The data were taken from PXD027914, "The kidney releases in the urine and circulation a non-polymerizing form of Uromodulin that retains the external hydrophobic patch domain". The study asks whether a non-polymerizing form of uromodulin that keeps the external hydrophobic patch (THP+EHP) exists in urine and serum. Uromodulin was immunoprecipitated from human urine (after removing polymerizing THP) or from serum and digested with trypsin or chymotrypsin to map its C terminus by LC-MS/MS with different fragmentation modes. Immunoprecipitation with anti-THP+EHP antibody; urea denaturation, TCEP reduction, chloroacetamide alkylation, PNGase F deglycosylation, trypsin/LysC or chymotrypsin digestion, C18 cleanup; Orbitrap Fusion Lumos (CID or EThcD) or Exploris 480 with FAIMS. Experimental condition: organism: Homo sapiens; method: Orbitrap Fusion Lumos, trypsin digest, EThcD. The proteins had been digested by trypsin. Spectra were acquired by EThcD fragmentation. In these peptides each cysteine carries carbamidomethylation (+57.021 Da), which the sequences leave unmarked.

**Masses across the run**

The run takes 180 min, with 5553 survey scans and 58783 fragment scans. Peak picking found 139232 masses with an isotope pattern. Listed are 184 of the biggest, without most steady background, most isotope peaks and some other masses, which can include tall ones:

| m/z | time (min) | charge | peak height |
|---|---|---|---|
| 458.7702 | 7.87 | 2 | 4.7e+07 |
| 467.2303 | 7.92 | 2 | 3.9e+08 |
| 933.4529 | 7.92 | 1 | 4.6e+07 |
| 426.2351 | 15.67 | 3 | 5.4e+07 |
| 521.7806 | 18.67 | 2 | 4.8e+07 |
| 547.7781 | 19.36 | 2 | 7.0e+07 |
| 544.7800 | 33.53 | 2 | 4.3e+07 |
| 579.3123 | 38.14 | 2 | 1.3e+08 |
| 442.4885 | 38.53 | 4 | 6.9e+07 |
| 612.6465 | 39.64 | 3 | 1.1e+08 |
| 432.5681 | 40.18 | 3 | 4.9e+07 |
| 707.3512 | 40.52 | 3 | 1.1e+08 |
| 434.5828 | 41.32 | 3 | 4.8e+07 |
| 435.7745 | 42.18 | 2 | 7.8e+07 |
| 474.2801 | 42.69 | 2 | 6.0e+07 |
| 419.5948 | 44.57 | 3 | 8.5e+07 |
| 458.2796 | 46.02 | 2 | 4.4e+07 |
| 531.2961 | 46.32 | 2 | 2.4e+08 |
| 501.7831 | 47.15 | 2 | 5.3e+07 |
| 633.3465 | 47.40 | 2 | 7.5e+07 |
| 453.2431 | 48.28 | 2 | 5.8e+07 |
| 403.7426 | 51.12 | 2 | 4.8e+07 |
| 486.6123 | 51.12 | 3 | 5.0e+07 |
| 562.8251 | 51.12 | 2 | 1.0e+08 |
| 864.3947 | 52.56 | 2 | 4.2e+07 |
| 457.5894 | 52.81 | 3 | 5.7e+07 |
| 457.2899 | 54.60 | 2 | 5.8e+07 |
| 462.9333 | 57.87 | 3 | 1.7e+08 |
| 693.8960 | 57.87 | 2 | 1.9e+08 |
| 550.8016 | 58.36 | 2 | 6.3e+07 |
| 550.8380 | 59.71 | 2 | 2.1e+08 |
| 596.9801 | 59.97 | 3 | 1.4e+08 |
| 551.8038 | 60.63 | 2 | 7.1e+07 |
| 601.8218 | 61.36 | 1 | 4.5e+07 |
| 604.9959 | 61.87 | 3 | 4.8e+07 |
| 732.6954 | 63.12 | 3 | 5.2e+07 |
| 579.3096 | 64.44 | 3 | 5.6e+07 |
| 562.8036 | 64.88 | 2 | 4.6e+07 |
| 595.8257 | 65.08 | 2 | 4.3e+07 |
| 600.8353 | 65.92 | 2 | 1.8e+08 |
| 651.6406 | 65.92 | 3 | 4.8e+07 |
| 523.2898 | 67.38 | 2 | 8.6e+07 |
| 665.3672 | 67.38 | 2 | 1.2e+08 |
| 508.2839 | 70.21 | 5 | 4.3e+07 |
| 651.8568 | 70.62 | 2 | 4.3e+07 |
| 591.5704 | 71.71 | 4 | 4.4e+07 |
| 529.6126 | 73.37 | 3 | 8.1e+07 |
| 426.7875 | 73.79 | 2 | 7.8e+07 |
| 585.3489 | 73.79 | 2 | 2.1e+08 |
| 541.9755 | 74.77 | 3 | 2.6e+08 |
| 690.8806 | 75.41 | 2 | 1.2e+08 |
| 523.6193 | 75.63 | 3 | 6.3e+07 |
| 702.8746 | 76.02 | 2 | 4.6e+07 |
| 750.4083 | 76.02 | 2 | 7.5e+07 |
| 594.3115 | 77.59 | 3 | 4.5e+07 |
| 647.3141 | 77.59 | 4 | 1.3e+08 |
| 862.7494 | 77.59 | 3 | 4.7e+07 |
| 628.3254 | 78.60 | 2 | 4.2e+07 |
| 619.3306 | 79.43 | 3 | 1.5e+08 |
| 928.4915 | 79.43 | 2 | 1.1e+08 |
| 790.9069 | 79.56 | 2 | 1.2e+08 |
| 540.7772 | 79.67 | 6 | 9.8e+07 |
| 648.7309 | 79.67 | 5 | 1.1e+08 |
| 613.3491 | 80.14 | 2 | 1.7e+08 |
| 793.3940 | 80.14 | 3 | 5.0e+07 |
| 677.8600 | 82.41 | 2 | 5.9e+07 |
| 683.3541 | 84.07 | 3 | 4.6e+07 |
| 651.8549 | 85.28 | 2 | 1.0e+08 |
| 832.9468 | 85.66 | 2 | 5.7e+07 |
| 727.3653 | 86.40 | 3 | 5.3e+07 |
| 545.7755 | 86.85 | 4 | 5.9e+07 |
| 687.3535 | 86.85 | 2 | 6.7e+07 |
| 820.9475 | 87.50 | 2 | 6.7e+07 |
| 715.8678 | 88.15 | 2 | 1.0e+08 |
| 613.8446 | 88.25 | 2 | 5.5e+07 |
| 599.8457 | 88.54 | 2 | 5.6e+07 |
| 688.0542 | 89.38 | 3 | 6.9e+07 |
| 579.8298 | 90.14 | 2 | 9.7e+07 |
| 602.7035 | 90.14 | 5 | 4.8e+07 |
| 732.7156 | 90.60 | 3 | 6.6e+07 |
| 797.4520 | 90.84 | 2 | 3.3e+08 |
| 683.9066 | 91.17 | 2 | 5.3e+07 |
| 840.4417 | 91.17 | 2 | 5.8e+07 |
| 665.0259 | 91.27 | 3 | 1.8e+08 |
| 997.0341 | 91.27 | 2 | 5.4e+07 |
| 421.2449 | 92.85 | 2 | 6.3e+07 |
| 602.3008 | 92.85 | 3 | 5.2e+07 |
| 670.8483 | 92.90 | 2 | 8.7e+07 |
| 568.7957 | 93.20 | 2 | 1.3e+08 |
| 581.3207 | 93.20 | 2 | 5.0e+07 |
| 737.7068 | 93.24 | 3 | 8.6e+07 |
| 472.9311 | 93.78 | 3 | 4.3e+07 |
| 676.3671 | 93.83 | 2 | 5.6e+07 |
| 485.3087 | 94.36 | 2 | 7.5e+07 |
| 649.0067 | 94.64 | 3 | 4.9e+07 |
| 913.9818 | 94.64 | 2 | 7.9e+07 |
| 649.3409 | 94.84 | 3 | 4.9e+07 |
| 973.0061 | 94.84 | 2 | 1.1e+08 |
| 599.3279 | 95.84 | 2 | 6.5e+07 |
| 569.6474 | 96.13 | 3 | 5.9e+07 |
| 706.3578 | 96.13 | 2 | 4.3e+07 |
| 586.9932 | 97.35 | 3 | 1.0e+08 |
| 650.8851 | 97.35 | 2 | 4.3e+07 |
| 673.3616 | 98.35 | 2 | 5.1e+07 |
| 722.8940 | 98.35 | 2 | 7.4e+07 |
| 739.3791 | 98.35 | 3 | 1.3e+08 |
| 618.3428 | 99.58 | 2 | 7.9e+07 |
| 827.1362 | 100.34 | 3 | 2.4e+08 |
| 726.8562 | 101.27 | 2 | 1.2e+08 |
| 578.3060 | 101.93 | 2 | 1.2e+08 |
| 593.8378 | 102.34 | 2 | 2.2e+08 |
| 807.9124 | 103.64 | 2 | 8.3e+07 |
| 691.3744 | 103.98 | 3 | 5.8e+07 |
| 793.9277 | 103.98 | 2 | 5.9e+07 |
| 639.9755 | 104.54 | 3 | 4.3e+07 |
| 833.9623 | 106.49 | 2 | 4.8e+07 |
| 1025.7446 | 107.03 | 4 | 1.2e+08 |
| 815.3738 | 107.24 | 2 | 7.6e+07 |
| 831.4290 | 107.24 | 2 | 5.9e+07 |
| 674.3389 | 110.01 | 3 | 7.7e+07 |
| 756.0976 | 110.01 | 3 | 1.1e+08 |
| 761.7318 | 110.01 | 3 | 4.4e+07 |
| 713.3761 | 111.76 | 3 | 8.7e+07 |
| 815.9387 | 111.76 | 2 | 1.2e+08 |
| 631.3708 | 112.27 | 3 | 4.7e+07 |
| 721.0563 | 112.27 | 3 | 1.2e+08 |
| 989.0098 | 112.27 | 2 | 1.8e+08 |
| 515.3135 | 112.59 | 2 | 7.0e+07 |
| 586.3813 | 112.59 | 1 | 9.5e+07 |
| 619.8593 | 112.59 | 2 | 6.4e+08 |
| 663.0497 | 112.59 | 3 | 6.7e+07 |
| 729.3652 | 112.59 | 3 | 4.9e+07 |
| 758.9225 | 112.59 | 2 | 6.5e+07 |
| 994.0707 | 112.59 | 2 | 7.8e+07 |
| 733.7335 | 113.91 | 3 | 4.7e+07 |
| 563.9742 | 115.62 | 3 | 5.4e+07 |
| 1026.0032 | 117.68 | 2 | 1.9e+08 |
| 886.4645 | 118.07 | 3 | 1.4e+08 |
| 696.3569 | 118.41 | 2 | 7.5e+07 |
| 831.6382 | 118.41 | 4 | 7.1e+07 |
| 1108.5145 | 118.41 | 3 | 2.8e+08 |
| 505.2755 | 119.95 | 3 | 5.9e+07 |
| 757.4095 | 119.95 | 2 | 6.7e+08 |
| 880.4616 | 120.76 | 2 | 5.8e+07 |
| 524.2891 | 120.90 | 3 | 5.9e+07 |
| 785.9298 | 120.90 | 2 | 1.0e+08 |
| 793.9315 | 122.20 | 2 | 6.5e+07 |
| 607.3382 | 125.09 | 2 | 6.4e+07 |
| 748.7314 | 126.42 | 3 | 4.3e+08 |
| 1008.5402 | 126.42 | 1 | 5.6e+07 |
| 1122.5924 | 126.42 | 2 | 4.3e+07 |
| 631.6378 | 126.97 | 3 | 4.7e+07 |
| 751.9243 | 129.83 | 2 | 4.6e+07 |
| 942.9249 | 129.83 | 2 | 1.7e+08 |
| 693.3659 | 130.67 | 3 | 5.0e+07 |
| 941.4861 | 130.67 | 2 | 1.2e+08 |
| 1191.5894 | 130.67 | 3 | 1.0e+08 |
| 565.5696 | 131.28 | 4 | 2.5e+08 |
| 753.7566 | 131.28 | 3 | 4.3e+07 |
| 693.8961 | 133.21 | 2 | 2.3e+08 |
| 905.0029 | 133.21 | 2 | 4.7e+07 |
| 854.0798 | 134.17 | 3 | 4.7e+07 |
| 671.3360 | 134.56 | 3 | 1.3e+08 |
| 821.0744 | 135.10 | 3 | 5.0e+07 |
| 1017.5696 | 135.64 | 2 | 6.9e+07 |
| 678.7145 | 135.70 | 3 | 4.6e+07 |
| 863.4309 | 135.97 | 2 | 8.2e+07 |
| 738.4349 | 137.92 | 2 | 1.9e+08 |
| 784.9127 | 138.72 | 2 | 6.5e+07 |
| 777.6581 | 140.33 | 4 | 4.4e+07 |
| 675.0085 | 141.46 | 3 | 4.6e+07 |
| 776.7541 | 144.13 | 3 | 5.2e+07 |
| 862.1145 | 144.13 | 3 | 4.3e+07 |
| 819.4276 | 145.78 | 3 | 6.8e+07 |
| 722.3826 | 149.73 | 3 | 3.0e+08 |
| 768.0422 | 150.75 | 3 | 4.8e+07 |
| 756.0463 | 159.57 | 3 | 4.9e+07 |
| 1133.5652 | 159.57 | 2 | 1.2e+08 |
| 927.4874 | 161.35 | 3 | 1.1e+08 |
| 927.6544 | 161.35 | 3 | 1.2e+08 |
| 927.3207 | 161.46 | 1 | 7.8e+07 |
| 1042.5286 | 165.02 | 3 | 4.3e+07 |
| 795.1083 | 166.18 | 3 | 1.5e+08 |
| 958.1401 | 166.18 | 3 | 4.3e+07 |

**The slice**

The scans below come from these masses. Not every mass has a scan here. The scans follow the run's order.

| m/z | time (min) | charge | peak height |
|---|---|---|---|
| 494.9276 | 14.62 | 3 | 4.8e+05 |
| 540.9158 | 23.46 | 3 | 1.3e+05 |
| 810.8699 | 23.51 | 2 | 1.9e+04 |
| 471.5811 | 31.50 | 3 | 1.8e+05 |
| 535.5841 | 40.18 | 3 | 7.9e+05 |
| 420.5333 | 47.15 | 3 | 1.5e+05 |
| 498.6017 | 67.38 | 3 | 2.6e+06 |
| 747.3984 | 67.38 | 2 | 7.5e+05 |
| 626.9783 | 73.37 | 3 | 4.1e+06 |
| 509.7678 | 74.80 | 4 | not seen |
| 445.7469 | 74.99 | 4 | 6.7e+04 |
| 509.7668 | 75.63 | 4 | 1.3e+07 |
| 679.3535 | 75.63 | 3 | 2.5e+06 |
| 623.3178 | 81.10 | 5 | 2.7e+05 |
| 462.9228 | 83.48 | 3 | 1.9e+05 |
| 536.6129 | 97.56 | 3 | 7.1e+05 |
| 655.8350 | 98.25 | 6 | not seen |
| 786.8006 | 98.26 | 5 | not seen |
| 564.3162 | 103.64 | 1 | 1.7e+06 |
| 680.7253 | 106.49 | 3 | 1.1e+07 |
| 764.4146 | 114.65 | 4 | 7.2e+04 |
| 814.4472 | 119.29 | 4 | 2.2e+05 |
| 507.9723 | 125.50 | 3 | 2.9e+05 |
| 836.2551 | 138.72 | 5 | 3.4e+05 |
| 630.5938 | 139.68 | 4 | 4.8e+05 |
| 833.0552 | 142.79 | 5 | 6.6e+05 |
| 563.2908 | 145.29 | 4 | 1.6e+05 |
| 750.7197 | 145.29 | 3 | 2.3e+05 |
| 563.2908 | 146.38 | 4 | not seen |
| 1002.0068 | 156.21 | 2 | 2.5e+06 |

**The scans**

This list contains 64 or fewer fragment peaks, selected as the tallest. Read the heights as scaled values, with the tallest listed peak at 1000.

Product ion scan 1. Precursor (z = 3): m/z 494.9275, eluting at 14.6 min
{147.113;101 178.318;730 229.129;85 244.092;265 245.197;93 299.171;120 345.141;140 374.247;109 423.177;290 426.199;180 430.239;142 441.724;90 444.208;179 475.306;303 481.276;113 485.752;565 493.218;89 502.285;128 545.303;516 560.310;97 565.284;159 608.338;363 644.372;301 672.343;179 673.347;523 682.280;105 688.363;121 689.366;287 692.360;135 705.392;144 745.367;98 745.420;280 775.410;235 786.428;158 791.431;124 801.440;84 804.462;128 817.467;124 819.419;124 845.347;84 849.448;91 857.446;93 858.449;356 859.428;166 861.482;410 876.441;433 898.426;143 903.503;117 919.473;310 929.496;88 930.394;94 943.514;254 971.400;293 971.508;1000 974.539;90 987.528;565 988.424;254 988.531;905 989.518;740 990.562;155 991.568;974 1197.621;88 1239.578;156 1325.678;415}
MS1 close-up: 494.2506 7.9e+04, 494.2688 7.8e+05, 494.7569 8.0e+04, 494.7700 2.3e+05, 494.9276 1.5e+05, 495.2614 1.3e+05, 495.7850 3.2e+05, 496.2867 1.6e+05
Leading candidate: KVMVCSPGLAHQR - 98%
Annotation: 245.20 c2, 475.31 c4, 608.34 z5, 819.42 c7, 849.45 z8, 876.44 c8, 989.52 c9, 1197.62 c11, 1239.58 z11, 1325.68 c12

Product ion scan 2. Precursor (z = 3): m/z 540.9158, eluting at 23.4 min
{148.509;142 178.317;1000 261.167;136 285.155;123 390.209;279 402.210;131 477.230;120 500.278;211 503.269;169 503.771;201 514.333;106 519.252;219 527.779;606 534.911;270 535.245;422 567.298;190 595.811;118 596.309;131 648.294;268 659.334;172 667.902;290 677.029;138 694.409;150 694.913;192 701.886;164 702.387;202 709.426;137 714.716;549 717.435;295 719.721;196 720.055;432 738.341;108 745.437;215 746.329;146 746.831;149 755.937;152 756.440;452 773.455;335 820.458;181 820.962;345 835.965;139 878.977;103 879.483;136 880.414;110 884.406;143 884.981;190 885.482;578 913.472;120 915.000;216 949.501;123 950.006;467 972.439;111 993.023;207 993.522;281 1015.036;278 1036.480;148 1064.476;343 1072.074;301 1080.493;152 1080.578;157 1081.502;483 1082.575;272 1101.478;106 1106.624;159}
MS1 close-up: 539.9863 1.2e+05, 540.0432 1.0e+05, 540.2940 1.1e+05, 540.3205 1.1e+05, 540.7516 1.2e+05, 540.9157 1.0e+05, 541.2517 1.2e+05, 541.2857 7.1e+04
Leading candidate: QTTEFGGYAESM(ox)RK - 90%
Annotation: 477.23 c4, 534.91 precursor-H2O(3+), 535.25 precursor-NH3(3+), 738.34 c7, 746.33 c13(2+), 746.83 y13(2+), 884.41 z7, 972.44 c9, 1101.48 c10

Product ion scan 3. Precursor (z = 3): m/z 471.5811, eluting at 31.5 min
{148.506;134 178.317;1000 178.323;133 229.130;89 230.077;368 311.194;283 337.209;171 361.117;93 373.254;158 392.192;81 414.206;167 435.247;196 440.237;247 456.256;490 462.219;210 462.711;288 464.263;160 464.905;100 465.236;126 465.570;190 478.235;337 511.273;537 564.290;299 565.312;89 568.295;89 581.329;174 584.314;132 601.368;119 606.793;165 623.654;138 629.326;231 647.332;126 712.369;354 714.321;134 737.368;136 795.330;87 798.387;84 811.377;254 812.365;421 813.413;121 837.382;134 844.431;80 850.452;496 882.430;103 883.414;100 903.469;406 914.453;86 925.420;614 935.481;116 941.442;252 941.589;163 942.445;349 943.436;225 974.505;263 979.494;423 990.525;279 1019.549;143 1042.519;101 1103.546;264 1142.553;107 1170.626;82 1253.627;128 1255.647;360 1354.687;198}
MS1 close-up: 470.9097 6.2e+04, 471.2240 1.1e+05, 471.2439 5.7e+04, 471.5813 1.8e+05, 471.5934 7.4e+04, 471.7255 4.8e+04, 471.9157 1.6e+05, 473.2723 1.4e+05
Leading candidate: HREAEPIEYLR - 99%
Annotation: 311.19 c2, 435.25 z3, 440.24 c3, 511.27 c4, 564.29 z4, 629.33 y10-H2O(2+), 737.37 c6, 850.45 c7, 903.47 z7, 974.51 z8, 979.49 c8, 990.53 y8, 1103.55 z9, 1142.55 c9, 1255.65 c10
Looks chimeric with: NDMTAYVK, charge 2, m/z 471.22; its peaks: 230.08 b2, 361.12 b3, 581.33 y5, 712.37 y6, 795.33 b7

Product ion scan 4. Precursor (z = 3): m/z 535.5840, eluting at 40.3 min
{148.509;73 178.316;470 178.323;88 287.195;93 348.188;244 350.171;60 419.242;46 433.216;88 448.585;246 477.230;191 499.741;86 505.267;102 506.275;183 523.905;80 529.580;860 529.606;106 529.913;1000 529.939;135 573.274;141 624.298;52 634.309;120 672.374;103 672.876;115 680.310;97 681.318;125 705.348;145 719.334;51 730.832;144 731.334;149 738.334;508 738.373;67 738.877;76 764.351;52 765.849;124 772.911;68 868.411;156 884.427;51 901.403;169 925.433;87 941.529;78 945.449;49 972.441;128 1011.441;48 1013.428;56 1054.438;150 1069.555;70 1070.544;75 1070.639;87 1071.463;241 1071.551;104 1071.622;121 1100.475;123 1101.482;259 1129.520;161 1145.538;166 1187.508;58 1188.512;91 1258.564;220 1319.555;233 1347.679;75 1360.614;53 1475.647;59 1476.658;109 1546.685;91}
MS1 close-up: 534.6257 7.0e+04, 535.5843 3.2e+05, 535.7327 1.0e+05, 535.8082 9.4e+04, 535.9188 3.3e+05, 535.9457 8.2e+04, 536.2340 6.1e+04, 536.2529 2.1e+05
Relative to scan 2, this peptide measures about 16.00 Da lighter. Recurring here: that scan's c4, c7, c9 and c10. Moved by the same mass: scan 2's z7 to 868.41.
Leading candidate: QTTEFGGYAESMRK - 99%
Annotation: 287.20 z2, 348.19 c3, 419.24 z3+H, 477.23 c4, 499.74 y9(2+), 505.27 z4, 506.28 z4+H, 529.58 precursor-H2O(3+), 529.91 precursor-NH3(3+), 573.27 y10(2+), 624.30 c5, 634.31 z5, 680.31 z12(2+), 681.32 c6, 705.35 z6, 730.83 z13(2+), 731.33 z13(2+) iso1, 738.33 c7, 868.41 z7, 884.43 y7, 901.40 c8, 925.43 z8, 972.44 c9, 1100.48 c10-H, 1101.48 c10, 1129.52 z10, 1145.54 y10, 1187.51 c11-H, 1188.51 c11, 1258.56 z11, 1319.56 c12, 1360.61 z12+H, 1475.65 c13

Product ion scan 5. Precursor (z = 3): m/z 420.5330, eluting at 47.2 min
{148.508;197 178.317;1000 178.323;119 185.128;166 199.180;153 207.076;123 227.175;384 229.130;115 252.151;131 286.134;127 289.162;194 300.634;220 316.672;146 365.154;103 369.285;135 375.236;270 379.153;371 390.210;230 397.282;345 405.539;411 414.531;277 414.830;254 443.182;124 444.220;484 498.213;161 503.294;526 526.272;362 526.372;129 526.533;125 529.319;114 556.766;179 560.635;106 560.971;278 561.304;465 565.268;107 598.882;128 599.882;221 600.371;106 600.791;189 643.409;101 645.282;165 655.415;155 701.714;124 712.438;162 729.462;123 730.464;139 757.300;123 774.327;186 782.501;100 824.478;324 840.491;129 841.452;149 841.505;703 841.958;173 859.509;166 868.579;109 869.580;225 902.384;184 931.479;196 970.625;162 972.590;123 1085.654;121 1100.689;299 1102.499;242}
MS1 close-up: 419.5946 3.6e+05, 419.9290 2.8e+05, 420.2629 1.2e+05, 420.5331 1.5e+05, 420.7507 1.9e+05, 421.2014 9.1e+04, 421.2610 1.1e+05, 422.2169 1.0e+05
Leading candidate: MHDPFEQSLR - 99%
Annotation: 252.15 y4(2+), 286.13 c2, 316.67 y5(2+), 375.24 y3, 379.15 b6(2+), 390.21 y6(2+), 414.53 precursor-H2O(3+), 443.18 b7(2+), 498.21 c4, 503.29 y4, 556.77 z9(2+), 645.28 c5, 757.30 b6, 774.33 c6, 902.38 c7, 1102.50 c9

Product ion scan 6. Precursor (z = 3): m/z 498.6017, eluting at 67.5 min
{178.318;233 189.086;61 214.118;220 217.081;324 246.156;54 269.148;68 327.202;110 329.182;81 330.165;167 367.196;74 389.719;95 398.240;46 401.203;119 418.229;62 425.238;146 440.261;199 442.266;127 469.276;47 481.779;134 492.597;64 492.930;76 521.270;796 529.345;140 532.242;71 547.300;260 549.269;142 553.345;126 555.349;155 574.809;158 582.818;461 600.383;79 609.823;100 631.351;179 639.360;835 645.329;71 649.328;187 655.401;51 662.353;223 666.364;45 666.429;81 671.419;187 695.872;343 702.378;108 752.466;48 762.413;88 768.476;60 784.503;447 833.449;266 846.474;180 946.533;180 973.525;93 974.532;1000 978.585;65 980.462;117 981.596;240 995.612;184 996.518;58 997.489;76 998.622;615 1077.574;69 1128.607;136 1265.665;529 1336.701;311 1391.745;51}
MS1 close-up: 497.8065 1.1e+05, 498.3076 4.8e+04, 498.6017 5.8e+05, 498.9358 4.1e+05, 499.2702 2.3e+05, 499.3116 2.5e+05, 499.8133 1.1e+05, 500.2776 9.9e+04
Leading candidate: SELAMLAIQGPHAR - 99%
Annotation: 189.09 a2, 217.08 b2, 246.16 y2, 269.15 y5(2+), 330.17 b3, 367.20 z3, 389.72 y7(2+), 401.20 b4, 418.23 c4, 425.24 y8(2+), 481.78 y9(2+), 492.60 precursor-H2O(3+), 492.93 precursor-NH3(3+), 521.27 z5, 532.24 b5, 547.30 y10(2+), 549.27 c5, 574.81 z11(2+), 582.82 y11(2+), 631.35 z12(2+), 639.36 y12(2+), 645.33 b6, 649.33 z6, 662.35 c6, 695.87 z13(2+), 762.41 z7, 833.45 z8, 846.47 c8, 946.53 z9, 973.53 c9-H, 974.53 c9, 996.52 b10-H2O, 1077.57 z10, 1128.61 c11, 1265.67 c12, 1336.70 c13, 1391.75 z13+H
Looks chimeric with: NVIAAGLLAR, charge 2, m/z 499.31; its peaks: 214.12 b2, 327.20 b3, 398.24 b4, 469.28 b5, 529.35 y5, 600.38 y6, 671.42 y7, 752.47 b8, 784.50 y8

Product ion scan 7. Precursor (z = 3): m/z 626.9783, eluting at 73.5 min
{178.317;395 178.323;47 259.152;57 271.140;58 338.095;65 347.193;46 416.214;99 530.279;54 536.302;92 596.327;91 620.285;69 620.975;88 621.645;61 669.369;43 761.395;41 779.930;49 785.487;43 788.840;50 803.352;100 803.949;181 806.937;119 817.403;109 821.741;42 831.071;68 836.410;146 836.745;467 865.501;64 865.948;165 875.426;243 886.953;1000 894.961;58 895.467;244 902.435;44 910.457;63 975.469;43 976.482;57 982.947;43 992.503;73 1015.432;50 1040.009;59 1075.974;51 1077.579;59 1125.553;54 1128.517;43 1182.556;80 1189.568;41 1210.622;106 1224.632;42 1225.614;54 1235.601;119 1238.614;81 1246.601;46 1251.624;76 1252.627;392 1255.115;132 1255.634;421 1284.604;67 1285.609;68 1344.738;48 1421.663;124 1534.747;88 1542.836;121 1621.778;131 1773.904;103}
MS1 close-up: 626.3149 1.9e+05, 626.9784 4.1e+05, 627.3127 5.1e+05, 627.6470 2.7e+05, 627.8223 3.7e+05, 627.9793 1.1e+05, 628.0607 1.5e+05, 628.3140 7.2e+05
Leading candidate: CCTPIPGDPIVGHLSAGK - 99%
Annotation: 259.15 z3, 338.10 c2, 347.19 z4+H, 596.33 z6, 620.98 precursor-H2O(3+), 669.37 y7, 779.93 y16(2+), 803.35 c7, 865.50 z9, 875.43 c17(2+), 1015.43 c9, 1077.58 z11, 1128.52 c10, 1284.60 c12, 1285.61 c12 iso1, 1344.74 z14, 1421.66 c13, 1534.75 c14, 1542.84 z16, 1621.78 c15

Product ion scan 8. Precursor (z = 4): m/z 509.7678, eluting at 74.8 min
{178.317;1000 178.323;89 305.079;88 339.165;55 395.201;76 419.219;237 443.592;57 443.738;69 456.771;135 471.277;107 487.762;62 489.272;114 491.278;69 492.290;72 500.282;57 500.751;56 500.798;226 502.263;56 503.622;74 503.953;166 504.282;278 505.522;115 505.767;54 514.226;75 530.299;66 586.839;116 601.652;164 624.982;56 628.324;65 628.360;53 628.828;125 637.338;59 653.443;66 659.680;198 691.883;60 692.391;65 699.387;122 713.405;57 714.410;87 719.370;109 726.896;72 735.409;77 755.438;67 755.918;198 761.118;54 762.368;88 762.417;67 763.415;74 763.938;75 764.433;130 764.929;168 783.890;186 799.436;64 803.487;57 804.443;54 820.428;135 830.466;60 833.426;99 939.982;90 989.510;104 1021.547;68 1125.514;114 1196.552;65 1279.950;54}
Leading candidate: FSFDAAKPEDAKIEVNVR - 99%
Annotation: 456.77 z8(2+), 471.28 z4, 514.23 c4, 624.98 z17(3+), 699.39 y12(2+), 713.41 z6, 714.41 z6+H, 719.37 c13(2+), 726.90 z13(2+), 762.42 z14(2+), 783.89 c14(2+), 833.43 c15(2+), 939.98 c17(2+), 1125.51 c10, 1196.55 c11

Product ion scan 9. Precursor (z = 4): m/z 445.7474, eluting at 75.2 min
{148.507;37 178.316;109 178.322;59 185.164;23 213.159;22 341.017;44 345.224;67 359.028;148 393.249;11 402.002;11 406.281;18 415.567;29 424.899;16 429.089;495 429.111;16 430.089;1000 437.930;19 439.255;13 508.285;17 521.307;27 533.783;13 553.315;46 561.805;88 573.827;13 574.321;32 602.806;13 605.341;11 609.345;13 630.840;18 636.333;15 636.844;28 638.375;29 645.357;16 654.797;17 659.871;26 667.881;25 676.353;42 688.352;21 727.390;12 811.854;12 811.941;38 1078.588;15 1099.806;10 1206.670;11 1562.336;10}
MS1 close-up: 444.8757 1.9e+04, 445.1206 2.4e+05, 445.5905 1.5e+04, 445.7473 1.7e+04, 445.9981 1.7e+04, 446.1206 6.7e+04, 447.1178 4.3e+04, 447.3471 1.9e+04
Leading candidate: FIKDDLKLDSPYGIR - 90%
Annotation: 345.22 y3, 406.28 c3, 424.90 b11(3+), 508.29 y4, 521.31 c4, 553.32 c9(2+), 605.34 y5, 630.84 z11(2+), 636.33 c5, 636.84 b11(2+), 645.36 c11(2+), 676.35 z6, 688.35 z12(2+), 811.94 c14(2+)

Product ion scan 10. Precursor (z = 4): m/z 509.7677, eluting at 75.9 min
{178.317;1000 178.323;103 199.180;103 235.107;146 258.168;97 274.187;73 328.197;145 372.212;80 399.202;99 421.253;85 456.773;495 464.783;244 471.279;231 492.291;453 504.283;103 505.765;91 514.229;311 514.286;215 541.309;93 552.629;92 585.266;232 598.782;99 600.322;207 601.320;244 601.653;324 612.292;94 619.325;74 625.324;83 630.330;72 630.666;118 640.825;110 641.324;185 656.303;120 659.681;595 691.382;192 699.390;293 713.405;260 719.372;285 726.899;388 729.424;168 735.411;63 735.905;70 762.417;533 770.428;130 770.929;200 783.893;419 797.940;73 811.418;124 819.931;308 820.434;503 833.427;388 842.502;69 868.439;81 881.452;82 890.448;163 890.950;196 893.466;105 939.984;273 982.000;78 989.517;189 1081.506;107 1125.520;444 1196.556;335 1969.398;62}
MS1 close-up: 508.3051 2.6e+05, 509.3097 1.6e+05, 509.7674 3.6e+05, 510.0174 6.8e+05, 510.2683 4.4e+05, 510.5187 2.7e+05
Same precursor as scan 8. Shared peaks include scan 8's c15(2+), c17(2+), y12(2+), z4, z6, z8(2+), z13(2+) and z14(2+).
Leading candidate: FSFDAAKPEDAKIEVNVR - 99%
Annotation: 235.11 b2, 258.17 z2, 274.19 y2, 372.21 z3, 399.20 c3, 421.25 z7(2+), 456.77 z8(2+), 464.78 y8(2+), 471.28 z4, 514.23 c4, 514.29 z9(2+), 585.27 c5, 598.78 c11(2+), 600.32 z5, 601.32 y16(3+), 601.65 y16(3+) iso1, 630.33 y17(3+), 630.67 y17(3+) iso1, 656.30 c6, 691.38 z12(2+), 699.39 y12(2+), 713.41 z6, 719.37 c13(2+), 726.90 z13(2+), 729.42 y6, 762.42 z14(2+), 770.43 y14(2+), 770.93 y14(2+) iso1, 783.89 c14(2+), 819.93 z15(2+), 820.43 z15(2+) iso1, 833.43 c15(2+), 881.45 c8, 890.45 c16(2+), 890.95 c16(2+) iso1, 893.47 z16(2+), 939.98 c17(2+), 1125.52 c10, 1196.56 c11

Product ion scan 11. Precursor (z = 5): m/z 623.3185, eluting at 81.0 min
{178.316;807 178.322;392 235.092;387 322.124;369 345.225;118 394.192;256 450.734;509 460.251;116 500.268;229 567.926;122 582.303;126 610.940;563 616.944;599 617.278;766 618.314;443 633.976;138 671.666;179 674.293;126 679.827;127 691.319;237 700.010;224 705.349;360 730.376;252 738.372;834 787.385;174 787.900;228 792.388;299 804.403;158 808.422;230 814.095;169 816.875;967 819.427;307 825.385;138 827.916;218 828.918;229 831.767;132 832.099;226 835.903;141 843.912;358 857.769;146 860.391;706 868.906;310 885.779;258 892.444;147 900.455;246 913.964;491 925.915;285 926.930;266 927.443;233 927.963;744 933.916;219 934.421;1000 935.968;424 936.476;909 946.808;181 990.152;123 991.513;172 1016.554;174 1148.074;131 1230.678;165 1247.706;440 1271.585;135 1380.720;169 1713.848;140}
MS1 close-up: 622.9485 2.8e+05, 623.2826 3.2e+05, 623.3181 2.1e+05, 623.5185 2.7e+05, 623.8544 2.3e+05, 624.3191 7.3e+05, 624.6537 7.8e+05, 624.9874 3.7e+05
Leading candidate: KAGADACLLVTPYYNKPTQEGLYQHFK - 90%
Annotation: 345.23 c4, 394.19 b8(2+), 450.73 b9(2+), 460.25 c5, 500.27 b10(2+), 633.98 z15(3+), 671.67 y16(3+), 674.29 b7, 691.32 c7, 700.01 z17(3+), 705.35 y17(3+), 730.38 z12(2+), 804.40 c8, 808.42 z20(3+), 819.43 z6, 827.92 c15(2+), 857.77 c23(3+), 900.46 b9, 990.15 z26(3+), 1016.55 c10, 1148.07 c21(2+)

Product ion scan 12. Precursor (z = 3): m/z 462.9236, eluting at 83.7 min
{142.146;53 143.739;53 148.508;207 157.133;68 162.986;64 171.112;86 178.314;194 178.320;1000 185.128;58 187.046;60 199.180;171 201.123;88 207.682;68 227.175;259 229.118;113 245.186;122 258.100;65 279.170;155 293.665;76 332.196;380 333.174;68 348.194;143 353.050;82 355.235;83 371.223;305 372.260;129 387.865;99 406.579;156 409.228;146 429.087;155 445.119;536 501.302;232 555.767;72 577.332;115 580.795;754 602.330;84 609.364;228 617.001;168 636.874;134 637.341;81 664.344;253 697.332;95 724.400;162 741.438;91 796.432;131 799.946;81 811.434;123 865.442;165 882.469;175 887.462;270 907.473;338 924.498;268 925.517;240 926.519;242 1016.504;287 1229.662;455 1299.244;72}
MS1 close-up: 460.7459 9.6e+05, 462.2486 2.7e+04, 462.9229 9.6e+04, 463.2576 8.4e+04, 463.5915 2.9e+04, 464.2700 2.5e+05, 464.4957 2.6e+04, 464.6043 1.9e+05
Leading candidate: LLQEYFALPHR - 99%
Annotation: 199.18 a2, 227.18 b2, 332.20 int. FAL, 355.24 b3, 372.26 c3, 409.23 y3, 501.30 c4, 577.33 z5, 580.80 y9(2+), 637.34 y10(2+), 724.40 z6, 811.43 c6, 865.44 b7, 882.47 c7, 887.46 z7, 1016.50 z8, 1229.66 c10

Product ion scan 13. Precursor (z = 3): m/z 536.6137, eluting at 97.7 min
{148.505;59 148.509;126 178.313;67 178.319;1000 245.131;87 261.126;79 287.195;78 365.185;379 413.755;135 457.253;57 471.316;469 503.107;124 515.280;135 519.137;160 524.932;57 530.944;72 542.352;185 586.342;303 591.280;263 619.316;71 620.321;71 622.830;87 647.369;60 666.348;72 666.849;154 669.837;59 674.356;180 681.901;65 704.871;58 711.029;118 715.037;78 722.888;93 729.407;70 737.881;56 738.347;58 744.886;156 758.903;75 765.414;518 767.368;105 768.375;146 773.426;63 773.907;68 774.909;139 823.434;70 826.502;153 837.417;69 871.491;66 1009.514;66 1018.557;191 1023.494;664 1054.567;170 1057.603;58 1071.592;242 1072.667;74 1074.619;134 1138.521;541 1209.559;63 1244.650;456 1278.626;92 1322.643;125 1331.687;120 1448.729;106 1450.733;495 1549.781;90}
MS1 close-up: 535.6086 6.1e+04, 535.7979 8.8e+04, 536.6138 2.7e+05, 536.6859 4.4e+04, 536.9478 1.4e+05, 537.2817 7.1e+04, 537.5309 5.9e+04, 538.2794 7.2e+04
Leading candidate: M(ox)LSEPFVWDALKR - 99%
Annotation: 261.13 b2, 287.20 z2, 365.19 c3, 471.32 z4, 515.28 precursor-CH4SO(3+), 586.34 z5, 591.28 c5, 622.83 z10(2+), 666.35 z11(2+), 674.36 y11(2+), 722.89 z12(2+), 738.35 c6, 773.43 z6+H, 837.42 c7, 871.49 z7, 1018.56 z8, 1023.49 c8, 1138.52 c9, 1209.56 c10, 1244.65 z10, 1322.64 c11, 1331.69 z11, 1450.73 c12

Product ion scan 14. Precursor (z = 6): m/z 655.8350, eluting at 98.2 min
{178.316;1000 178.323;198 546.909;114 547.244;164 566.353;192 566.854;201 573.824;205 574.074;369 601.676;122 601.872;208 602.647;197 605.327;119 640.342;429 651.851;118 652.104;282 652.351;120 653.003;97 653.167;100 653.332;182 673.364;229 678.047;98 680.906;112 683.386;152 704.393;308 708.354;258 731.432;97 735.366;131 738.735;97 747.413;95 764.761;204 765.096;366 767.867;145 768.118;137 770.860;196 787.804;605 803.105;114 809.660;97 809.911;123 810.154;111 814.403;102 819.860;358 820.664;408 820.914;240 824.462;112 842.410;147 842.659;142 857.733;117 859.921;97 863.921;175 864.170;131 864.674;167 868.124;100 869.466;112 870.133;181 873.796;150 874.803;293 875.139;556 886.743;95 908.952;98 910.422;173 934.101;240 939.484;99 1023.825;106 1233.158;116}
Leading candidate: HVIKAEEDELDDEDPFADLRDTSAAAPVAAPKPVAVK - 90%
Annotation: 546.91 b14(3+), 547.24 b14(3+) iso1, 566.35 z12(2+), 566.85 z12(2+) iso1, 601.87 z13(2+), 653.00 precursor-NH3(6+), 653.17 precursor-NH3(6+) iso1, 653.33 precursor-NH3(6+) iso2, 678.05 z21(3+), 680.91 z15(2+), 683.39 y21(3+), 731.43 z16(2+), 764.76 y23(3+), 765.10 y23(3+) iso1, 770.86 c13(2+), 803.11 y24(3+), 819.86 b14(2+), 824.46 c7, 857.73 c22(3+), 886.74 c23(3+), 910.42 c24(3+), 934.10 c25(3+), 939.48 c8

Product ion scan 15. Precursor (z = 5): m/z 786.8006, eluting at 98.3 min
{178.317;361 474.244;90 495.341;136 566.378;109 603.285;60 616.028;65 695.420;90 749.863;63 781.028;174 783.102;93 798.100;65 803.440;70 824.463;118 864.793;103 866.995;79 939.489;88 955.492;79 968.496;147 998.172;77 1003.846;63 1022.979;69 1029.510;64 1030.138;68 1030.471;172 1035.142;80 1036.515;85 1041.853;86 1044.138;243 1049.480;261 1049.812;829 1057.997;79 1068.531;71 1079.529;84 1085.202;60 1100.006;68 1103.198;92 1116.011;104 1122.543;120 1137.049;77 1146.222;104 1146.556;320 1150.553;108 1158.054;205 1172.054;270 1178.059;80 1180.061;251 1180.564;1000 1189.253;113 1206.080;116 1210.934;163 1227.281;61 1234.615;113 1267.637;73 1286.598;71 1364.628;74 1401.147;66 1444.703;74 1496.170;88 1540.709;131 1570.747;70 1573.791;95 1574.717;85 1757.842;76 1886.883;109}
Leading candidate: HVIKAEEDELDDEDPFADLRDTSAAAPVAAPKPVAVK - 90%
Annotation: 495.34 c4, 566.38 c5, 616.03 z19(3+), 695.42 c6, 824.46 c7, 867.00 z18(2+), 939.49 c8, 998.17 z29(3+), 1036.52 z30(3+), 1041.85 y30(3+), 1068.53 c9, 1079.53 z31(3+), 1100.01 c19(2+), 1122.54 z32(3+), 1146.22 z33(3+), 1146.56 z33(3+) iso1, 1178.06 c20(2+), 1210.93 c34(3+), 1234.62 c35(3+), 1267.64 c36(3+), 1540.71 c13, 1757.84 b33(2+)

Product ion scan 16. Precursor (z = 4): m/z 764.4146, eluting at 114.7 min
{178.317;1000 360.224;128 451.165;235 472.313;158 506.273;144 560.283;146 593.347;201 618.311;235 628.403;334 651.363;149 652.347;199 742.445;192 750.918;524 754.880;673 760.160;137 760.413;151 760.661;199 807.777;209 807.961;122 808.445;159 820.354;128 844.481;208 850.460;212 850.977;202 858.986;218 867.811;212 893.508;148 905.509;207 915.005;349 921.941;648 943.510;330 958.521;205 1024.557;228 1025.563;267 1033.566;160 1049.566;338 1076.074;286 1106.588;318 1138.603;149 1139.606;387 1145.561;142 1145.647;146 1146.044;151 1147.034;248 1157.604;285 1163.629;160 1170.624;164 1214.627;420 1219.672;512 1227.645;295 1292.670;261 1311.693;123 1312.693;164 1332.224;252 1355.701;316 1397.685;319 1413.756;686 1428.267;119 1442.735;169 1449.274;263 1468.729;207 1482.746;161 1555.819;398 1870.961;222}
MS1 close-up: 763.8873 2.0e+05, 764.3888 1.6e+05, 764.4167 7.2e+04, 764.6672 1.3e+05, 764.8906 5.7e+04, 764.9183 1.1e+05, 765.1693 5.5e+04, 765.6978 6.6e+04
Leading candidate: LVLEGVNYQHGQSLSIDKVNLLQPYAR - 99%
Annotation: 472.31 c4, 506.27 y4, 593.35 z10(2+), 618.31 z5, 628.40 c6, 742.45 c7, 750.92 z13(2+), 760.16 precursor-NH3(4+), 760.41 precursor-NH3(4+) iso1, 760.66 precursor-NH3(4+) iso2, 807.78 b22(3+), 844.48 z7, 850.46 b23(3+), 850.98 z15(2+), 858.99 y15(2+), 905.51 c8, 915.01 z16(2+), 943.51 z17(2+), 958.52 z8, 1033.57 c9, 1049.57 c19(2+), 1076.07 z19(2+), 1106.59 c20(2+), 1157.60 z20(2+), 1170.62 c10, 1214.63 z21(2+), 1219.67 c22(2+), 1227.65 c11, 1292.67 z23(2+), 1332.22 c24(2+), 1355.70 c12, 1413.76 c25(2+), 1442.74 c13, 1449.27 c26(2+), 1555.82 c14, 1870.96 c17

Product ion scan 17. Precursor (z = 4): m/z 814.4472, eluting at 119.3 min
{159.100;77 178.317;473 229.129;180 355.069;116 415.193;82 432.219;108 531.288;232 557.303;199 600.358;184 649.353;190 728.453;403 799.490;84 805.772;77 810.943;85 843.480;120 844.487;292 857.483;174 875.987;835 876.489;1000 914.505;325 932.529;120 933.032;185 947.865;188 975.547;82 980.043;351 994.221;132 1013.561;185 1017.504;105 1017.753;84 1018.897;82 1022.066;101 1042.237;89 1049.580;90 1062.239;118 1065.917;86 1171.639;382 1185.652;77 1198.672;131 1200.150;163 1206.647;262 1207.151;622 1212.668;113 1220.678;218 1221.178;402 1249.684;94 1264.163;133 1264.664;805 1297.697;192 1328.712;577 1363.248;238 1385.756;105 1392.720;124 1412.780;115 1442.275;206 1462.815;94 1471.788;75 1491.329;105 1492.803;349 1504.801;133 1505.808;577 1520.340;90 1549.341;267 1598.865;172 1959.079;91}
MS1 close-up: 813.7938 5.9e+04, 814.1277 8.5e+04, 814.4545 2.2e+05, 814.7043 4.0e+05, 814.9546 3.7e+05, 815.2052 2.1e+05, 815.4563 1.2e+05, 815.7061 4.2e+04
Leading candidate: NSGGVVQVVGFPAYLRPLSQPTQDKLNTLR - 75%; or NSGGVVQVVGFPAYIRPLSQPTQDKLNTLR - 25%
Annotation, assuming the first: 159.10 z1, 415.19 b5, 432.22 c5, 531.29 c6, 600.36 z5, 649.35 z11(2+), 728.45 z6, 805.77 y21(3+), 843.48 z7, 844.49 z7+H, 857.48 c9, 875.99 z15(2+), 876.49 z15(2+) iso1, 914.51 c10, 932.53 z16(2+), 933.03 z16(2+) iso1, 980.04 c19(2+), 994.22 z27(3+), 1013.56 y17-NH3(2+), 1022.07 y17(2+), 1042.24 z29(3+), 1049.58 z18(2+), 1171.64 z20(2+), 1185.65 y10, 1200.15 z21(2+), 1207.15 c23(2+), 1249.68 z22(2+), 1264.66 c24(2+), 1297.70 z11, 1328.71 c25(2+), 1363.25 z24(2+), 1392.72 c14, 1412.78 z25(2+), 1442.28 c27(2+), 1492.80 c28(2+), 1504.80 c15-H, 1505.81 c15, 1549.34 c29(2+), 1959.08 c19

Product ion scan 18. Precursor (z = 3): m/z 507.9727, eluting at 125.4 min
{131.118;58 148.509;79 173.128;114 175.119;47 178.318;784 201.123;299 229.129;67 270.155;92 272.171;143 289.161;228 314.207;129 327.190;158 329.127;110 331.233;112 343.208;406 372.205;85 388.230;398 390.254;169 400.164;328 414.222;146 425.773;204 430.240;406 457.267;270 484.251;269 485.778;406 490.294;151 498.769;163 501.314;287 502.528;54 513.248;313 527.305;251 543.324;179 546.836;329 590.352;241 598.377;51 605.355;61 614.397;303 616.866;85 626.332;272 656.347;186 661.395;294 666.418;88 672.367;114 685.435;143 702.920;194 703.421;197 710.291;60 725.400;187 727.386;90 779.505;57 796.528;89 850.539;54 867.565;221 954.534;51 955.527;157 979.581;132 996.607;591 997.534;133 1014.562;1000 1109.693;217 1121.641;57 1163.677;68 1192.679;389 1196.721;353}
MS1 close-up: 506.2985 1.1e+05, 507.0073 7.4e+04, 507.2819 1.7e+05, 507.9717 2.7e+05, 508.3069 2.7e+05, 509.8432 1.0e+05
Leading candidate: TVIAAPLIAELSAPR - 99%
Annotation: 173.13 a2, 175.12 y1, 201.12 b2, 272.17 y2, 314.21 b3, 327.19 z3, 331.23 c3, 343.21 y3, 372.21 y7(2+), 414.22 z4, 430.24 y4, 527.31 z5, 543.32 y5, 656.35 z6, 661.40 y13(2+), 666.42 b7, 672.37 y6, 702.92 z14(2+), 703.42 z14(2+) iso1, 725.40 y7-H2O, 727.39 z7, 779.51 b8, 796.53 c8, 850.54 b9, 867.57 c9, 979.58 b10, 996.61 c10, 1109.69 c11, 1121.64 z11, 1192.68 z12, 1196.72 c12

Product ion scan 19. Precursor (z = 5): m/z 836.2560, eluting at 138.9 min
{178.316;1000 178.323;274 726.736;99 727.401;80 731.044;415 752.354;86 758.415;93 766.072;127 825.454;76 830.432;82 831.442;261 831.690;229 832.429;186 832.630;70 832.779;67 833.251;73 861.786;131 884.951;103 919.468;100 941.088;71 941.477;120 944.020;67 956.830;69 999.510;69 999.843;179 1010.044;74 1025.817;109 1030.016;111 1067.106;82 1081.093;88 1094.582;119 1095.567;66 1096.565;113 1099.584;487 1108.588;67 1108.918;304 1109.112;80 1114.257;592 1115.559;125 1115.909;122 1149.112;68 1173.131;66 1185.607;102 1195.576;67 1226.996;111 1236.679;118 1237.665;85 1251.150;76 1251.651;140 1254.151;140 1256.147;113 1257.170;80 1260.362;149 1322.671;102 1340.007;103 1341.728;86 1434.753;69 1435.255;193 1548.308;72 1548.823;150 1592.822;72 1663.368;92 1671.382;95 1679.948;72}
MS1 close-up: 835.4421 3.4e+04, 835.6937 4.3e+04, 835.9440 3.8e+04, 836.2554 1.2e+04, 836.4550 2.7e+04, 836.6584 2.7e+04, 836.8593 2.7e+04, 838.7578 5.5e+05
Leading candidate: HM(ox)VASGLGISILPLSAVDSHHYAQGVIEVRPLTPPVPFR - 60%
Annotation: 832.63 precursor-H2O(5+), 919.47 z25(3+), 1010.04 c20(2+), 1099.58 c11, 1149.11 z20(2+), 1251.15 b24(2+), 1251.65 b24(2+) iso1, 1434.75 y26-NH3(2+), 1435.26 z26(2+), 1548.31 y28(2+), 1548.82 y28(2+) iso1, 1679.95 c17

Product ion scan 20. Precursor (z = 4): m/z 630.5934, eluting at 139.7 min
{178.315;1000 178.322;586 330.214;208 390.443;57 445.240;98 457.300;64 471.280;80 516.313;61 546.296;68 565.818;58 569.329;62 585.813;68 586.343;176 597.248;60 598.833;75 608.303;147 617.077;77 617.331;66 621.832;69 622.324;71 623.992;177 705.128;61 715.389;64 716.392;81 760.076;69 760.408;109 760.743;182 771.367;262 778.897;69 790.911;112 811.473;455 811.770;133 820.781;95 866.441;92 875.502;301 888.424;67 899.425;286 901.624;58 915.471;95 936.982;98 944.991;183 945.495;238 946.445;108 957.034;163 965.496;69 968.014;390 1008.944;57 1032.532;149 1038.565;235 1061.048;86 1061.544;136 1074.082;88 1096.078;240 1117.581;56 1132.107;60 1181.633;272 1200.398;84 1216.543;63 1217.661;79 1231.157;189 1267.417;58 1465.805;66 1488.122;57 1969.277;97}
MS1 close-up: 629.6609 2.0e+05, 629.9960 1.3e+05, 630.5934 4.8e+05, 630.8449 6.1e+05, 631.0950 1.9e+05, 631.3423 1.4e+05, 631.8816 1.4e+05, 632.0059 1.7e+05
Leading candidate: AGIADYYQKPINLDELLEGLKR - 99%
Annotation: 330.21 c4, 445.24 c5, 457.30 z4, 471.28 z8(2+), 586.34 z5, 608.30 c6, 760.08 y19(3+), 760.41 y19(3+) iso1, 760.74 y19(3+) iso2, 771.37 c7, 811.47 z14(2+), 875.50 z15(2+), 899.43 c8, 957.03 z16(2+), 968.01 c17(2+), 1032.53 c18(2+), 1038.57 z17(2+), 1061.05 c19(2+), 1061.54 c19(2+) iso1, 1096.08 z18(2+), 1117.58 c20(2+), 1181.63 c21(2+)

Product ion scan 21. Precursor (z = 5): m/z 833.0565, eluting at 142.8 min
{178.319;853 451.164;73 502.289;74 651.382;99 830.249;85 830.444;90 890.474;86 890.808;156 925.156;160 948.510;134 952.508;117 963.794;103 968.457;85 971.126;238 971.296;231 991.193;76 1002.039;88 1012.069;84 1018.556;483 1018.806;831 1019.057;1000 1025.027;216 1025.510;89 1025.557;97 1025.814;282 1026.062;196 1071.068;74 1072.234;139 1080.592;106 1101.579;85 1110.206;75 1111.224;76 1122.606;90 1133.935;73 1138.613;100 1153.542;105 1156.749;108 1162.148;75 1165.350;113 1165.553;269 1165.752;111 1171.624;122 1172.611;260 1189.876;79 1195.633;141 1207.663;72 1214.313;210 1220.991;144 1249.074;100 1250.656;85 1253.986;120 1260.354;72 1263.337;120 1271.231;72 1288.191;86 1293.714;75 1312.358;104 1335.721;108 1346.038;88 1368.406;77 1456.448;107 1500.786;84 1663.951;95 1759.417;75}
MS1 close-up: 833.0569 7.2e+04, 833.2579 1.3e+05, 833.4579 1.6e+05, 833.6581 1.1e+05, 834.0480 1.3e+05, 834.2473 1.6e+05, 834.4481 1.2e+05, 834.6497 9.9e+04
Leading candidate: HMVASGLGISILPLSAVDSHHYAQGVIEVRPLTPPVPFR - 60%
Annotation: 502.29 z4, 890.47 z24(3+), 890.81 z24(3+) iso1, 1002.04 c20(2+), 1012.07 z18(2+), 1080.59 z19(2+), 1122.61 c32(3+), 1220.99 c35(3+), 1663.95 c17

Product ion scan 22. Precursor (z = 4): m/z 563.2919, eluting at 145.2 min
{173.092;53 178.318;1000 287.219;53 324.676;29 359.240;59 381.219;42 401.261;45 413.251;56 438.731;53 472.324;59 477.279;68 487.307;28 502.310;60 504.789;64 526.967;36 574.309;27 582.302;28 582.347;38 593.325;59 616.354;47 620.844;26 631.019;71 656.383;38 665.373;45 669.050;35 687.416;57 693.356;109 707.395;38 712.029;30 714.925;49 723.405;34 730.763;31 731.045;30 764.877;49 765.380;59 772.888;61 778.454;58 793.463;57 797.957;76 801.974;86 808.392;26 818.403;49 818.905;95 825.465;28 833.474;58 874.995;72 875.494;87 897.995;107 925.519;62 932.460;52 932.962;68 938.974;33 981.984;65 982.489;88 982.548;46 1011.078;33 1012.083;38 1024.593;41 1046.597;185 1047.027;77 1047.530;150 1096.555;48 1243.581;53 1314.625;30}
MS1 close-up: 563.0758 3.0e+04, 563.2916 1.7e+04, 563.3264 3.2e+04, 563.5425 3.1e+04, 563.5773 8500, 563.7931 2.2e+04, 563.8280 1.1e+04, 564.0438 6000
Leading candidate: TAVSFISDFEEAIAHEVTKR - 99%
Annotation: 173.09 b2, 477.28 y8(2+), 487.31 z4, 504.79 z9(2+), 582.30 y15(3+), 616.35 z5, 693.36 y18(3+), 723.41 c7, 764.88 z13(2+), 765.38 z13(2+) iso1, 772.89 y13(2+), 808.39 z14(2+), 818.40 c15(2+), 818.91 c15(2+) iso1, 932.46 c17(2+), 932.96 c17(2+) iso1, 981.98 z17(2+), 982.49 z17(2+) iso1, 1024.59 y9, 1047.03 c19(2+), 1047.53 c19(2+) iso1, 1243.58 c11, 1314.63 c12

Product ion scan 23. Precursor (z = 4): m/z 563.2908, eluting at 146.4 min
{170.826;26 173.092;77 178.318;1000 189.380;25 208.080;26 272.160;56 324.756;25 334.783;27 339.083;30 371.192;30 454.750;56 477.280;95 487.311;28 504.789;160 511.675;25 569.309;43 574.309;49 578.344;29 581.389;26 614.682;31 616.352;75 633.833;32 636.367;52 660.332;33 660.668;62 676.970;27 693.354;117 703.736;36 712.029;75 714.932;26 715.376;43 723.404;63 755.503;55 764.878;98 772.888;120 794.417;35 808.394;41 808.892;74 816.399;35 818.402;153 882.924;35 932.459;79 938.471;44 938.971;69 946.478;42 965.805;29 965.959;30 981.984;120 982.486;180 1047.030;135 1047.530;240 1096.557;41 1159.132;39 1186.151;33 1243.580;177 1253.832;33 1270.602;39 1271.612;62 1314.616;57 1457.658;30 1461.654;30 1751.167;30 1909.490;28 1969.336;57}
Same precursor as scan 22. Shared peaks include scan 22's y13(2+), y18(3+), z4, z5, z9(2+), z13(2+), z14(2+) and z17(2+).
Leading candidate: TAVSFISDFEEAIAHEVTKR - 99%
Annotation: 173.09 b2, 272.16 b3, 477.28 y8(2+), 487.31 z4, 504.79 z9(2+), 569.31 z10(2+), 616.35 z5, 633.83 z11(2+), 636.37 c6, 660.33 y17(3+), 660.67 y17(3+) iso1, 693.35 y18(3+), 715.38 y12(2+), 723.40 c7, 764.88 z13(2+), 772.89 y13(2+), 808.39 z14(2+), 808.89 z14(2+) iso1, 816.40 y14(2+), 818.40 c15(2+), 882.92 c16(2+), 932.46 c17(2+), 938.47 z16(2+), 938.97 z16(2+) iso1, 946.48 y16(2+), 981.98 z17(2+), 982.49 z17(2+) iso1, 1047.03 c19(2+), 1047.53 c19(2+) iso1, 1243.58 c11, 1314.62 c12

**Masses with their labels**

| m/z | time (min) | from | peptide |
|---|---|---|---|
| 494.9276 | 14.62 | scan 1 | KVMVCSPGLAHQR |
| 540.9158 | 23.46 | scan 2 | QTTEFGGYAESM(ox)RK |
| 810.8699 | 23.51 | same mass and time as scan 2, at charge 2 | QTTEFGGYAESM(ox)RK |
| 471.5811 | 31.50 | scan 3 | HREAEPIEYLR |
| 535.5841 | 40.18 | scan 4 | QTTEFGGYAESMRK |
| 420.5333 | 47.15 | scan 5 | MHDPFEQSLR |
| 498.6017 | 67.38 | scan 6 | SELAMLAIQGPHAR |
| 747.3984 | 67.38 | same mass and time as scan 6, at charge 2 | SELAMLAIQGPHAR |
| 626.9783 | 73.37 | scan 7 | CCTPIPGDPIVGHLSAGK |
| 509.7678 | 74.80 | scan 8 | FSFDAAKPEDAKIEVNVR |
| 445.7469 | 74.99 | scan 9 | FIKDDLKLDSPYGIR |
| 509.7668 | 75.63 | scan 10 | FSFDAAKPEDAKIEVNVR |
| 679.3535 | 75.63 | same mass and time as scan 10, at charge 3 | FSFDAAKPEDAKIEVNVR |
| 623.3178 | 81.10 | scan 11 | KAGADACLLVTPYYNKPTQEGLYQHFK |
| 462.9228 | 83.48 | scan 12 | LLQEYFALPHR |
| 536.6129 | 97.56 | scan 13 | M(ox)LSEPFVWDALKR |
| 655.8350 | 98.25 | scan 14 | HVIKAEEDELDDEDPFADLRDTSAAAPVAAPKPVAVK |
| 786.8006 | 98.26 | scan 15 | HVIKAEEDELDDEDPFADLRDTSAAAPVAAPKPVAVK |
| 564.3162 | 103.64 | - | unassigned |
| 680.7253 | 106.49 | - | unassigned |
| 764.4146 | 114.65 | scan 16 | LVLEGVNYQHGQSLSIDKVNLLQPYAR |
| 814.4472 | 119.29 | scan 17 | NSGGVVQVVGFPAYLRPLSQPTQDKLNTLR (I or L uncertain) |
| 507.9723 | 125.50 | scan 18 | TVIAAPLIAELSAPR |
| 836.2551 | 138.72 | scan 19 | HM(ox)VASGLGISILPLSAVDSHHYAQGVIEVRPLTPPVPFR (uncertain) |
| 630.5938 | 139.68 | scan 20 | AGIADYYQKPINLDELLEGLKR |
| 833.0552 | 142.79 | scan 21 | HMVASGLGISILPLSAVDSHHYAQGVIEVRPLTPPVPFR (uncertain) |
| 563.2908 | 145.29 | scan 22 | TAVSFISDFEEAIAHEVTKR |
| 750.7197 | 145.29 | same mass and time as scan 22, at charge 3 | TAVSFISDFEEAIAHEVTKR |
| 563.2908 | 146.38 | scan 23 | TAVSFISDFEEAIAHEVTKR |
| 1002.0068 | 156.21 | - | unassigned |